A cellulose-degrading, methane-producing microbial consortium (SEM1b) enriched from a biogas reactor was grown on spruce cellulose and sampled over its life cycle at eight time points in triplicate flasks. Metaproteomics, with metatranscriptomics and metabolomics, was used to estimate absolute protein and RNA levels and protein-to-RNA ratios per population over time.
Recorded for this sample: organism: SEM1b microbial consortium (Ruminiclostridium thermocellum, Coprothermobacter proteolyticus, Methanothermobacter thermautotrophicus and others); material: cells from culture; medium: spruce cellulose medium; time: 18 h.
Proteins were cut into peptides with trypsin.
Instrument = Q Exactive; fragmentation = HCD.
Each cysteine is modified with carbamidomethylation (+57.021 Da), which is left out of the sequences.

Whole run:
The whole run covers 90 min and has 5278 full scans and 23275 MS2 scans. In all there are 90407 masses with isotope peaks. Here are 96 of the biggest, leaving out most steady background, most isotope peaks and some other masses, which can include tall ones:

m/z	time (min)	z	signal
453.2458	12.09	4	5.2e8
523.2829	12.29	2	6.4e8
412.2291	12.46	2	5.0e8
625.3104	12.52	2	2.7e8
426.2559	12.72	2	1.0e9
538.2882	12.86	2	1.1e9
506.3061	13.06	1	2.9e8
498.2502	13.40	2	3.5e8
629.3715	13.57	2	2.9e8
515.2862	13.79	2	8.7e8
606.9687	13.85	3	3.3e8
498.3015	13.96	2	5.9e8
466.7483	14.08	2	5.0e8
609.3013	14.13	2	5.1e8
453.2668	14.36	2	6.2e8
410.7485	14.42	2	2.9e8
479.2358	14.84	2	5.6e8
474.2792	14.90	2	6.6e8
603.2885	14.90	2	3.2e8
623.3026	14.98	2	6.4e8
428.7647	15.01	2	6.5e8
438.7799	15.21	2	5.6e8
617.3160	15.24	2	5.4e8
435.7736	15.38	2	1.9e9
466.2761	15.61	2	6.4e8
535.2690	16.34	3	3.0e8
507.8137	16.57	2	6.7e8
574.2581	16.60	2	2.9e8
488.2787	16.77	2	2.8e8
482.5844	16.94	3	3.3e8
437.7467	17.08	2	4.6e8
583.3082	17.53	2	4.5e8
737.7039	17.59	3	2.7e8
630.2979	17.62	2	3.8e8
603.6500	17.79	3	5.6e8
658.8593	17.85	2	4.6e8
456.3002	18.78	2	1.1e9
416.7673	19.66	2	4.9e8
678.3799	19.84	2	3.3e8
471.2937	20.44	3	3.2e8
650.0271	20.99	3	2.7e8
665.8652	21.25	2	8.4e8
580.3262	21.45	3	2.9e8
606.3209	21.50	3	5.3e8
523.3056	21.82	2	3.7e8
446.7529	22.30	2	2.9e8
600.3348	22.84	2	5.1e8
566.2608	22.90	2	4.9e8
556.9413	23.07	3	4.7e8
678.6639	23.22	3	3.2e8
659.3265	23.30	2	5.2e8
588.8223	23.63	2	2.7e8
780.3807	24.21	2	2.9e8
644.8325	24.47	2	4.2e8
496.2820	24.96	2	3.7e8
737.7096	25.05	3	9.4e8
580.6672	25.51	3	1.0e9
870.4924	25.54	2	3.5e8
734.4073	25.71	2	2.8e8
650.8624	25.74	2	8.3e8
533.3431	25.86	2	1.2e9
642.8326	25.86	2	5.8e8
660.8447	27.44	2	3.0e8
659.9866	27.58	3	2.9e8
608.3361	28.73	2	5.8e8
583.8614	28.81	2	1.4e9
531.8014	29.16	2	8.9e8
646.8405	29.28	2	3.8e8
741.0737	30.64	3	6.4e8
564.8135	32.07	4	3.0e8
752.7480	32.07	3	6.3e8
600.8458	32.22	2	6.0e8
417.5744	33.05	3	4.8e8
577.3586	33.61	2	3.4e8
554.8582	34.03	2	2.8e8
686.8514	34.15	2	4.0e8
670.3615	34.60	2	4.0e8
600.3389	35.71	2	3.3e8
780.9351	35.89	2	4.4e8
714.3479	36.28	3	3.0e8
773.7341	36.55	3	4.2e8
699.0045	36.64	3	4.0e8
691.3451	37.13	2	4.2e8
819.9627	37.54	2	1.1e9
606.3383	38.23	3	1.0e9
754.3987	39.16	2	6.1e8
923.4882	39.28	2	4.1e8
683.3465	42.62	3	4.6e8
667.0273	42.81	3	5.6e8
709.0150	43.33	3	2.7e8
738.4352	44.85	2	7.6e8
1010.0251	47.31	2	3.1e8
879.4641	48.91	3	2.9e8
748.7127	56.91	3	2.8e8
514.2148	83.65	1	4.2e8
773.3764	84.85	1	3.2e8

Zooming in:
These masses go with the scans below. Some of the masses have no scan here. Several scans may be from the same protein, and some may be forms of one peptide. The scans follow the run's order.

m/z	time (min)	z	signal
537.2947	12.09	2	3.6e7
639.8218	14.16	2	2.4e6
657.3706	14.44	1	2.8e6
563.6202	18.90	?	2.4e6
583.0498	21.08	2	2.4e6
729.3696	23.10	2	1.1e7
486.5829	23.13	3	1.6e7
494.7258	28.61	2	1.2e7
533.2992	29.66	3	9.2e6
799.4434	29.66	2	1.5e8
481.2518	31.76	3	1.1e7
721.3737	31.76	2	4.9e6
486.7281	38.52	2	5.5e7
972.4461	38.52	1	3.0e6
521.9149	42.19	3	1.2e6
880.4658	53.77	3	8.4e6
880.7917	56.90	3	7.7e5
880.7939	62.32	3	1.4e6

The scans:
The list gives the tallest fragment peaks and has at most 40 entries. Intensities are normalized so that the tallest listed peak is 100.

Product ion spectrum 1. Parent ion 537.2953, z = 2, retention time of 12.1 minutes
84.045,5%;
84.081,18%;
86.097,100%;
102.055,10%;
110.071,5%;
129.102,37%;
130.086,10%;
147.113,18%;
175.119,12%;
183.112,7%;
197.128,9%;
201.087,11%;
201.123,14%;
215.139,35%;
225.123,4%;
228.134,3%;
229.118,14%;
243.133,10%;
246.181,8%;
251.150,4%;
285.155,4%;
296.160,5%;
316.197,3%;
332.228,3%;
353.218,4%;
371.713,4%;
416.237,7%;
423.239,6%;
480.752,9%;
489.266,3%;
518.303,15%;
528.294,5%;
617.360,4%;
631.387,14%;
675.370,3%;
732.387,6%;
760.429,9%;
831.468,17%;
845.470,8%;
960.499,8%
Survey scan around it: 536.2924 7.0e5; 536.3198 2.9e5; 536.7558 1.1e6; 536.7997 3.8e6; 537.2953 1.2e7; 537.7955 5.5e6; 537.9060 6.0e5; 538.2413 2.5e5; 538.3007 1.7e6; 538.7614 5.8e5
Fragment ions: y1 at 147.11; y2 at 246.18; y4 at 489.27; y5 at 617.36; y6 at 732.39; y7 at 845.47; y7^2+ at 423.24; y8 at 960.50; y8^2+ at 480.75; b2 at 229.12; y1-H2O at 129.10; y1-NH3 at 130.09; a2 at 201.12; precursor-H2O^2+ at 528.29; immonium E-H2O at 84.05; immonium K-NH3 at 84.08; immonium L/I at 86.10; immonium E at 102.06
Proposed sequence: IDLDKNEVK
ID confidence: high, 99%
Other possibilities: none found
Source protein: Acetate kinase (ackA, O52594, Acetivibrio thermocellus)

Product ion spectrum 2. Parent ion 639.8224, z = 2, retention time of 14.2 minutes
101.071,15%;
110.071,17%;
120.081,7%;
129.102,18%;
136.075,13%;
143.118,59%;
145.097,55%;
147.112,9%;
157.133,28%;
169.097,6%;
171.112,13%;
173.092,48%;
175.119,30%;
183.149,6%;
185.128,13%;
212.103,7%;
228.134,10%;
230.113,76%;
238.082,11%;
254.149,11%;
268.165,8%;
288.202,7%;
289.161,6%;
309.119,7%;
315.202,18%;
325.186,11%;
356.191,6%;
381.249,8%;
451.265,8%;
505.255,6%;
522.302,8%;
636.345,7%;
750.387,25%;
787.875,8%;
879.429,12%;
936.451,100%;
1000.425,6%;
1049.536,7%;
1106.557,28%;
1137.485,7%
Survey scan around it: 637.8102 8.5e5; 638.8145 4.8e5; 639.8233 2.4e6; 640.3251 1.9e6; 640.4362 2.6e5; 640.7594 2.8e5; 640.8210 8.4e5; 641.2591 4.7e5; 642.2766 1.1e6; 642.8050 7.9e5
Fragment ions: y1 at 175.12; y2 at 288.20; y3 at 451.27; y4 at 522.30; y5 at 636.35; y6 at 750.39; y7 at 879.43; y8 at 936.45; y9 at 1049.54; y10 at 1106.56; b2 at 173.09; b3 at 230.11; b3-H2O at 212.10; b4-H2O at 325.19; a2 at 145.10; internal-GI-CO at 143.12; internal-GI at 171.11; internal-GIG at 228.13; immonium Y at 136.08
Proposed sequence: TAGIGENNAYIR
ID confidence: high, 99%
Other possibilities: none found
Source protein: Acetate kinase (ackA, O52594, Acetivibrio thermocellus)

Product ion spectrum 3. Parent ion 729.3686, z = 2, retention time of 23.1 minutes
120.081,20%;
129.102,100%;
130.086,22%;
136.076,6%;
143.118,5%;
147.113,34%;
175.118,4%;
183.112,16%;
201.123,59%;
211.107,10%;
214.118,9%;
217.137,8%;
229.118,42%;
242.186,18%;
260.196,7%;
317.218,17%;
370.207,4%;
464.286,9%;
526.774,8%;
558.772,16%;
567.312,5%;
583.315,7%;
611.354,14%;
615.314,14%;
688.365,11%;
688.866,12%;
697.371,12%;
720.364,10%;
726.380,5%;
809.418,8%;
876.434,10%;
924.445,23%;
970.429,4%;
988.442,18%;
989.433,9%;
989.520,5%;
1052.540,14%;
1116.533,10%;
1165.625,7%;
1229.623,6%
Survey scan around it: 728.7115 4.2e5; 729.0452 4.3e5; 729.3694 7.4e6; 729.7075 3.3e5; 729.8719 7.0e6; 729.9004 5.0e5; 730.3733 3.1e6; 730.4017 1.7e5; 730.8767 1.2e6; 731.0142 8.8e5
Fragment ions: y1 at 147.11; y2 at 260.20; y3 at 317.22; y4 at 464.29; y5 at 611.35; y6 at 726.38; y8 at 988.44; y9 at 1116.53; y9^2+ at 558.77; y10 at 1229.62; y10^2+ at 615.31; b2 at 229.12; y1-H2O at 129.10; y1-NH3 at 130.09; y2-H2O at 242.19; y7-CH4SO at 809.42; y8-CH4SO at 924.45; y8-H2O at 970.43; y9-CH4SO at 1052.54; y9-CH4SO^2+ at 526.77; y10-CH4SO at 1165.63; y10-CH4SO^2+ at 583.32; b2-H2O at 211.11; b5-H2O at 567.31; a2 at 201.12; precursor-CH4SO^2+ at 697.37; precursor-H2O^2+ at 720.36; immonium F at 120.08
Proposed sequence: EVLKDM[Oxidation]DFFGIK
ID confidence: high, 99%
Other possibilities: none found
Source protein: Acetate kinase (ackA, O52594, Acetivibrio thermocellus)

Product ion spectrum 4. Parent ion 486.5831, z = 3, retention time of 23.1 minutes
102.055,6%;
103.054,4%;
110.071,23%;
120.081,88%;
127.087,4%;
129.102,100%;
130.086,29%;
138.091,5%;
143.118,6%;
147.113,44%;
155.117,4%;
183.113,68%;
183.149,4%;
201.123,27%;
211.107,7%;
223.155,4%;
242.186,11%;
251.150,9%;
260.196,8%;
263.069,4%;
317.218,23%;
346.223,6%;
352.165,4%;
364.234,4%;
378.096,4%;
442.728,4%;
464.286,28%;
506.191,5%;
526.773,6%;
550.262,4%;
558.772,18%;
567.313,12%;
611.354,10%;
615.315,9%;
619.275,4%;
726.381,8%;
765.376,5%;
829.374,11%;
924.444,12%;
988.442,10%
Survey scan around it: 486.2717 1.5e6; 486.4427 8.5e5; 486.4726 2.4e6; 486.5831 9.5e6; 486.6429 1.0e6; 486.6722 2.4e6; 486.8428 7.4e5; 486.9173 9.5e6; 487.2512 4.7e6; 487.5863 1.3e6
Same neutral mass as scan 3, at another charge and at about the same time. Shared peaks include scan 3's y2, y3, y4, y5, y6, y8, y9^2+ and y10^2+.
Fragment ions: y1 at 147.11; y2 at 260.20; y3 at 317.22; y4 at 464.29; y5 at 611.35; y6 at 726.38; y8 at 988.44; y9^2+ at 558.77; y10^2+ at 615.32; y1-H2O at 129.10; y1-NH3 at 130.09; y2-H2O at 242.19; y8-CH4SO at 924.44; y9-CH4SO^2+ at 526.77; y9-NH3^2+ at 550.26; b2-H2O at 211.11; b5-H2O at 567.31; b7-H2O at 829.37; a1 at 102.06; a2 at 201.12; internal-DM[Oxidation] at 263.07; internal-FFG at 352.17; internal-DM[Oxidation]D at 378.10; internal-KDM[Oxidation]D at 506.19; immonium F at 120.08
Proposed sequence: EVLKDM[Oxidation]DFFGIK
ID confidence: high, 99%
Other possibilities: none found
Source protein: Acetate kinase (ackA, O52594, Acetivibrio thermocellus)

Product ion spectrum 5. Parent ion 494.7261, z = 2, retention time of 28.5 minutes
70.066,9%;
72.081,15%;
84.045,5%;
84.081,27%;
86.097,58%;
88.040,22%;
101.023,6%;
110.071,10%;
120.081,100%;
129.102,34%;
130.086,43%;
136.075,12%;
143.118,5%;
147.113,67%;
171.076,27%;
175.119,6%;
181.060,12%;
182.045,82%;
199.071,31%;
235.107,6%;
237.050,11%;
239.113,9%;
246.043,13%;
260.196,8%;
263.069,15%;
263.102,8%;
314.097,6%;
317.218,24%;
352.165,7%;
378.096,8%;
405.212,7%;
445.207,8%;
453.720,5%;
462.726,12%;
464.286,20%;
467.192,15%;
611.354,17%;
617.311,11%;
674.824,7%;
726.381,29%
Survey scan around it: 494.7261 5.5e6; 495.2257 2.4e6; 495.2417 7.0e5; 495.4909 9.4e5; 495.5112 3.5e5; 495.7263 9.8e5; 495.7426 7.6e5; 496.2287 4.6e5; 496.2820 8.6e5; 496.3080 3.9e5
Relative to scan 3, the neutral mass is about 469.29 Da lighter. Shared peaks include that scan's y1, y2, y3, y4, y5 and y6.
Fragment ions: y1 at 147.11; y2 at 260.20; y3 at 317.22; y4 at 464.29; y5 at 611.35; y6 at 726.38; b2 at 263.07; b3 at 378.10; y1-H2O at 129.10; y1-NH3 at 130.09; b2-CH4SO at 199.07; b3-CH4SO at 314.10; a1 at 88.04; precursor-CH4SO^2+ at 462.73; internal-DF-CO at 235.11; internal-DF at 263.10; internal-FFG at 352.17; internal-DFFG at 467.19; immonium K-NH3 at 84.08; immonium L/I at 86.10; immonium F at 120.08
Proposed sequence: DM[Oxidation]DFFGIK
ID confidence: high, 99%
Other possibilities: none found
Source protein: Acetate kinase (ackA, O52594, Acetivibrio thermocellus)

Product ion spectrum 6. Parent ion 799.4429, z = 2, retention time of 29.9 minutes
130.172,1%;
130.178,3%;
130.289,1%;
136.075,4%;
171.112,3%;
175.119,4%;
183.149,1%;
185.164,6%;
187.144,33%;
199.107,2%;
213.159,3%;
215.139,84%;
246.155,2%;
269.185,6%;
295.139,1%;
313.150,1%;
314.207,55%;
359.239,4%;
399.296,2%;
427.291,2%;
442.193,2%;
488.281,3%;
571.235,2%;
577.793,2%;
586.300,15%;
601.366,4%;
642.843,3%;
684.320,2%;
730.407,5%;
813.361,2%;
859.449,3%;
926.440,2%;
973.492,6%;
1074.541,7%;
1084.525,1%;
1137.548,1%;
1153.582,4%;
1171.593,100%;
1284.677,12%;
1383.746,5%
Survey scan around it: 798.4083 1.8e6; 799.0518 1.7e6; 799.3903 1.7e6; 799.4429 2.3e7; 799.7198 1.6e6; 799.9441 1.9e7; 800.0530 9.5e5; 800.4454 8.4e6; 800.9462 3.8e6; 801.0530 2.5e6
Fragment ions: y1 at 175.12; y2 at 246.16; y3 at 359.24; y4 at 488.28; y5 at 601.37; y6 at 730.41; y7 at 859.45; y8 at 973.49; y9 at 1074.54; y10 at 1171.59; y10^2+ at 586.30; y11 at 1284.68; y11^2+ at 642.84; y12 at 1383.75; b2 at 215.14; b3 at 314.21; b4 at 427.29; y10-H2O at 1153.58; y10-NH3^2+ at 577.79; a2 at 187.14; a4 at 399.30; internal-PT-CO at 171.11; internal-LV-CO at 185.16; internal-PT at 199.11; internal-LV at 213.16; internal-PTN-H2O at 295.14; internal-PTN at 313.15; internal-PTNE at 442.19; internal-PTNEE at 571.24; internal-PTNEEL at 684.32
Proposed sequence: TLVIPTNEELEIAR
ID confidence: high, 99%
Other possibilities: none found
Source protein: Acetate kinase (ackA, O52594, Acetivibrio thermocellus)

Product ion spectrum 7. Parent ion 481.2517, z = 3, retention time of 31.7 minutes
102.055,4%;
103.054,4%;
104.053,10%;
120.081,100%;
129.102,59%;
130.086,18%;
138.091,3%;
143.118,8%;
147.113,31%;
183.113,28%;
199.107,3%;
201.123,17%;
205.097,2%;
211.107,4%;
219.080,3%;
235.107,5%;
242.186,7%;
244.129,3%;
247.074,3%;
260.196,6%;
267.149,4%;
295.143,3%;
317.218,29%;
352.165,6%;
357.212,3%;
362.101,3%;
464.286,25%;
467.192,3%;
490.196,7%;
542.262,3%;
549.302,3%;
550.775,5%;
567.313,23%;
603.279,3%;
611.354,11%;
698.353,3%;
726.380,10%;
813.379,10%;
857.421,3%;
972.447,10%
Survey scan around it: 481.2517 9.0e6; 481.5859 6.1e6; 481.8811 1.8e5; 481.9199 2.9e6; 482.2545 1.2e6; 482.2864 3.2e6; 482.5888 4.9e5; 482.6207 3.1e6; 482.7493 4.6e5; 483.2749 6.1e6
Against scan 3, the neutral mass is about 15.99 Da lighter. The peaks in common include that scan's y1, y2, y3, y4, y5 and y6. Moved by the same mass, divided by the ion's charge: that scan's y8 to 972.45, y9^2+ to 550.78.
Fragment ions: y1 at 147.11; y2 at 260.20; y3 at 317.22; y4 at 464.29; y5 at 611.35; y6 at 726.38; y7 at 857.42; y8 at 972.45; y9^2+ at 550.78; y1-H2O at 129.10; y1-NH3 at 130.09; y2-H2O at 242.19; y9-NH3^2+ at 542.26; b2-H2O at 211.11; b5-H2O at 567.31; b6-H2O at 698.35; b7-H2O at 813.38; a1 at 102.06; a2 at 201.12; internal-FG at 205.10; internal-DM-CO at 219.08; internal-KD at 244.13; internal-DM at 247.07; internal-FF-CO at 267.15; internal-FF at 295.14; internal-FFG at 352.17; internal-LKD at 357.21; internal-DMD at 362.10; internal-DFFG at 467.19; internal-KDMD at 490.20; immonium M at 104.05; immonium F at 120.08
Proposed sequence: EVLKDMDFFGIK
ID confidence: high, 99%
Other possibilities: none found
Source protein: Acetate kinase (ackA, O52594, Acetivibrio thermocellus)

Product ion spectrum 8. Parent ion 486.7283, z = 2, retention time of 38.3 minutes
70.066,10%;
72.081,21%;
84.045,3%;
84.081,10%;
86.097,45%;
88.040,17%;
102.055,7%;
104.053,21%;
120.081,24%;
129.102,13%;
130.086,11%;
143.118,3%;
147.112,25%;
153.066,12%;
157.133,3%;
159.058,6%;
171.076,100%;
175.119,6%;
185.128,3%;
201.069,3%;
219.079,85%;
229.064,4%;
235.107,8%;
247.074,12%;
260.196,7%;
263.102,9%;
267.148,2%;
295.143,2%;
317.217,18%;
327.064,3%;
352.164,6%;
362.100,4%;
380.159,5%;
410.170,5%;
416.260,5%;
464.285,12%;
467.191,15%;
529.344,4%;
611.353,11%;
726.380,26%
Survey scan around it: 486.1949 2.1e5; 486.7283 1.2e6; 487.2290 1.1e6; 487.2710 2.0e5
Relative to scan 5, this peptide measures about 16.00 Da lighter. The peaks in common include that scan's y1, y2, y3, y4, y5 and y6. Moved by the same mass: scan 5's b2 to 247.07, b3 to 362.10.
Fragment ions: y1 at 147.11; y2 at 260.20; y3 at 317.22; y4 at 464.29; y5 at 611.35; y6 at 726.38; b2 at 247.07; b3 at 362.10; y1-H2O at 129.10; y1-NH3 at 130.09; b2-H2O at 229.06; a1 at 88.04; a2 at 219.08; internal-DF-CO at 235.11; internal-DF at 263.10; internal-FF-CO at 267.15; internal-FF at 295.14; internal-FFG at 352.16; internal-DFF at 410.17; internal-DFFG at 467.19; immonium K-NH3 at 84.08; immonium L/I at 86.10; immonium M at 104.05; immonium F at 120.08
Proposed sequence: DMDFFGIK
ID confidence: high, 99%
Other possibilities: none found
Source protein: Acetate kinase (ackA, O52594, Acetivibrio thermocellus)

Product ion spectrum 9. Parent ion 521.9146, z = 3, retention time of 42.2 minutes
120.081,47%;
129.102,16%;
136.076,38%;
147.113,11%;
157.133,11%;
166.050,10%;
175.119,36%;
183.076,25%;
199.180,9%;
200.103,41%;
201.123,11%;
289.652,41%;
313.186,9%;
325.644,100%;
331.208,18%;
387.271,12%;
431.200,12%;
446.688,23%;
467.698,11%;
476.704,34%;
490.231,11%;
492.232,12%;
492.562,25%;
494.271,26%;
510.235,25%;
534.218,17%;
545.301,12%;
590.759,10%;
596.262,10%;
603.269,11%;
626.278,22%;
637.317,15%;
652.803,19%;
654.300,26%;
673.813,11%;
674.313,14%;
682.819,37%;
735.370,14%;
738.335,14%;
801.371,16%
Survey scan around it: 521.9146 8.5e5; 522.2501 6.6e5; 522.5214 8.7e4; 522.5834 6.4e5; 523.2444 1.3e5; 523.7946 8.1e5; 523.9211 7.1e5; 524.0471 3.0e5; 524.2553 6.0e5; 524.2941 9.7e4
Fragment ions: y1 at 175.12; y3 at 331.21; y4 at 494.27; y5 at 654.30; y6 at 801.37; y8^2+ at 534.22; y9^2+ at 590.76; y10^2+ at 626.28; y11^2+ at 682.82; b2 at 200.10; b3 at 313.19; y11-H2O^2+ at 673.81; y11-NH3^2+ at 674.31; y12-NH3^2+ at 738.34; b2-NH3 at 183.08; immonium F at 120.08; immonium Y at 136.08
Proposed sequence: AQLALDIFCYGVR, carrying a calcium ion in place of two protons (+37.947 Da) at an undetermined site
ID confidence: fairly high, 90%
Other possibilities: none found
Source protein: Acetate kinase (ackA, O52594, Acetivibrio thermocellus)

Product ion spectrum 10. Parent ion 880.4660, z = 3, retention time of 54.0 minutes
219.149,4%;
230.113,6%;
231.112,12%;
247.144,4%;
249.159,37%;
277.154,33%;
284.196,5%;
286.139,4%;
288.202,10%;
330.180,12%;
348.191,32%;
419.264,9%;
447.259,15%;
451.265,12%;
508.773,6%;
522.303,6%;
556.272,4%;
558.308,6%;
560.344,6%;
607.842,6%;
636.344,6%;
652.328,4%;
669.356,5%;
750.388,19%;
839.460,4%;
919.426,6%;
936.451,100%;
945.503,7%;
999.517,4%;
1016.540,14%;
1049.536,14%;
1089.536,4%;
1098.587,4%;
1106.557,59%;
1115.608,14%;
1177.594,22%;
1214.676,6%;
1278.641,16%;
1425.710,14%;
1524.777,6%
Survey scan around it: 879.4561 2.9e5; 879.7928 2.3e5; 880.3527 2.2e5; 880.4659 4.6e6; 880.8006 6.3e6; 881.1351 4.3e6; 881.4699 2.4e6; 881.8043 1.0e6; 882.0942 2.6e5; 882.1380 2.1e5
Relative to scan 2, this peptide measures about 1360.75 Da heavier. Recurring here: scan 2's y2, y3, y4, y5, y6, y8, y9 and y10.
Fragment ions: y2 at 288.20; y3 at 451.27; y4 at 522.30; y5 at 636.34; y6 at 750.39; y8 at 936.45; y9 at 1049.54; y10 at 1106.56; y11 at 1177.59; y12 at 1278.64; y13 at 1425.71; y14 at 1524.78; b2 at 277.15; b3 at 348.19; b4 at 447.26; b5 at 560.34; b9 at 945.50; b10 at 1016.54; b11 at 1115.61; b12 at 1214.68; y8-NH3 at 919.43; y10-NH3 at 1089.54; b3-H2O at 330.18; b10-NH3 at 999.52; b11-NH3 at 1098.59; a2 at 249.16; a4 at 419.26; internal-VF-CO at 219.15; internal-TAG at 230.11; internal-VF at 247.14; internal-IAV at 284.20; internal-VDA at 286.14
Proposed sequence: YIAVLNGVDAVVFTAGIGENNAYIR
ID confidence: high, 99%
Other possibilities: none found
Source protein: Acetate kinase (ackA, O52594, Acetivibrio thermocellus)

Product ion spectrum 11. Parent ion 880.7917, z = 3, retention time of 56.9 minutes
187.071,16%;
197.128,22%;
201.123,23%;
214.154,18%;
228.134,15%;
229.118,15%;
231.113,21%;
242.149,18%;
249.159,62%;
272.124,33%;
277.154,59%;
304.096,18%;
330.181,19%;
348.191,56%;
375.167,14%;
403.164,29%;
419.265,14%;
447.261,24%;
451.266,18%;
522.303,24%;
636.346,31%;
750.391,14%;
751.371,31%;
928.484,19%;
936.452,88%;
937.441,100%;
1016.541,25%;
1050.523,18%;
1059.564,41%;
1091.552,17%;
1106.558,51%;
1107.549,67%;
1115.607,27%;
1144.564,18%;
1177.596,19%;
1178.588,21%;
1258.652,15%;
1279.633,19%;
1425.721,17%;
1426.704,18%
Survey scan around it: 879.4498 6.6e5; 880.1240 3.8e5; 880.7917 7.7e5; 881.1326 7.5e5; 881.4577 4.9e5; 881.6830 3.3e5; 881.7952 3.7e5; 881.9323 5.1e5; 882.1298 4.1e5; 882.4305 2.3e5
Relative to scan 10, the neutral mass is about 0.98 Da heavier. Recurring here: scan 10's b2, b3, b4, b10, b11, y3, y4 and y5. Shifted by that mass: that scan's y6 to 751.37, y8 to 937.44, y9 to 1050.52, y10 to 1107.55, y11 to 1178.59.
Fragment ions: y3 at 451.27; y4 at 522.30; y5 at 636.35; y6 at 751.37; y8 at 937.44; y9 at 1050.52; y10 at 1107.55; y11 at 1178.59; y12 at 1279.63; y13 at 1426.70; b2 at 277.15; b3 at 348.19; b4 at 447.26; b10 at 1016.54; b11 at 1115.61; b3-H2O at 330.18; b9-NH3 at 928.48; a2 at 249.16; a4 at 419.27; internal-DA at 187.07; internal-LN at 228.13; internal-AGI at 242.15; internal-GVD at 272.12
Proposed sequence: YIAVLNGVDAVVFTAGIGEN[Deamidated]NAYIR
ID confidence: fairly high, 85%
Other possibilities: none found
Source protein: Acetate kinase (ackA, O52594, Acetivibrio thermocellus)

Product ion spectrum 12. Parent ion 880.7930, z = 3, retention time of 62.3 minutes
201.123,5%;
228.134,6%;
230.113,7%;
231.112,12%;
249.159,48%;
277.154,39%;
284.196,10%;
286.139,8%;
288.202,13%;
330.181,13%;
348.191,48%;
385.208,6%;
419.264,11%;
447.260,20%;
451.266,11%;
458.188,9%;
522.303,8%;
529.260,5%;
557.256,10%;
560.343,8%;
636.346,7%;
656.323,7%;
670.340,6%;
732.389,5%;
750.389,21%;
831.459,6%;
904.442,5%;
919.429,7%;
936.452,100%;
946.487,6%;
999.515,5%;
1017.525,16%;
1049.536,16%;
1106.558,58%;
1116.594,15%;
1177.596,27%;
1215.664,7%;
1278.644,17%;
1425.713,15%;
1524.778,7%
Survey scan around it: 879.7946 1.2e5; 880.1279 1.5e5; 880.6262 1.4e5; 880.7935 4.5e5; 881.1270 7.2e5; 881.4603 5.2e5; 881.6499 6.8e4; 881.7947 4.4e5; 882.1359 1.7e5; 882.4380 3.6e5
Same precursor as scan 11, but 5 min later. A modification may sit on another residue here, which would move the fragments between the two sites. Shared peaks include scan 11's b2, b3, b4, y3, y4 and y5.
Fragment ions: y2 at 288.20; y3 at 451.27; y4 at 522.30; y5 at 636.35; y6 at 750.39; y8 at 936.45; y9 at 1049.54; y10 at 1106.56; y11 at 1177.60; y12 at 1278.64; y13 at 1425.71; y14 at 1524.78; b2 at 277.15; b3 at 348.19; b4 at 447.26; b5 at 560.34; b7 at 732.39; b8 at 831.46; b9 at 946.49; b10 at 1017.53; b11 at 1116.59; b12 at 1215.66; y8-NH3 at 919.43; b3-H2O at 330.18; b10-H2O at 999.52; a2 at 249.16; a4 at 419.26; internal-GIG at 228.13; internal-TAG at 230.11; internal-IAV at 284.20; internal-LN[Deamidated]G at 286.14; internal-VLN[Deamidated]G at 385.21
Proposed sequence: YIAVLN[Deamidated]GVDAVVFTAGIGENNAYIR
ID confidence: fairly high, 95%
Other possibilities: none found
Source protein: Acetate kinase (ackA, O52594, Acetivibrio thermocellus)

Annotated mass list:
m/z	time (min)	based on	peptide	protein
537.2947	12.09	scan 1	IDLDKNEVK	ackA
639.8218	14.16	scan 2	TAGIGENNAYIR	ackA
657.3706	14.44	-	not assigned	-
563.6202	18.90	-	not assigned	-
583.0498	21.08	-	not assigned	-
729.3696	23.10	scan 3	EVLKDM[Oxidation]DFFGIK	ackA
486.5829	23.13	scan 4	EVLKDM[Oxidation]DFFGIK	ackA
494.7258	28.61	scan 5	DM[Oxidation]DFFGIK	ackA
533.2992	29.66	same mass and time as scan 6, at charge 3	TLVIPTNEELEIAR	ackA
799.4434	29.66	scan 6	TLVIPTNEELEIAR	ackA
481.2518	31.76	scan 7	EVLKDMDFFGIK	ackA
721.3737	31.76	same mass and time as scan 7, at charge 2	EVLKDMDFFGIK	ackA
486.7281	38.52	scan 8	DMDFFGIK	ackA
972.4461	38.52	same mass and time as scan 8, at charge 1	DMDFFGIK	ackA
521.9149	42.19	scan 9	AQLALDIFCYGVR with a calcium ion in place of two protons (+37.947 Da); the site is not settled	ackA
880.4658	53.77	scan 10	YIAVLNGVDAVVFTAGIGENNAYIR	ackA
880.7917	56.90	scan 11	YIAVLNGVDAVVFTAGIGEN[Deamidated]NAYIR	ackA
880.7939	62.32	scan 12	YIAVLN[Deamidated]GVDAVVFTAGIGENNAYIR	ackA

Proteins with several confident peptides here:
- Scans 1, 2, 3, 4, 5, 6, 7, 8, 9, 10, 11 and 12: 7 peptides of Acetate kinase (ackA, O52594, Acetivibrio thermocellus). These scans cover residues 298-310, 316-340, 342-362 and 377-390 of its 399 residues.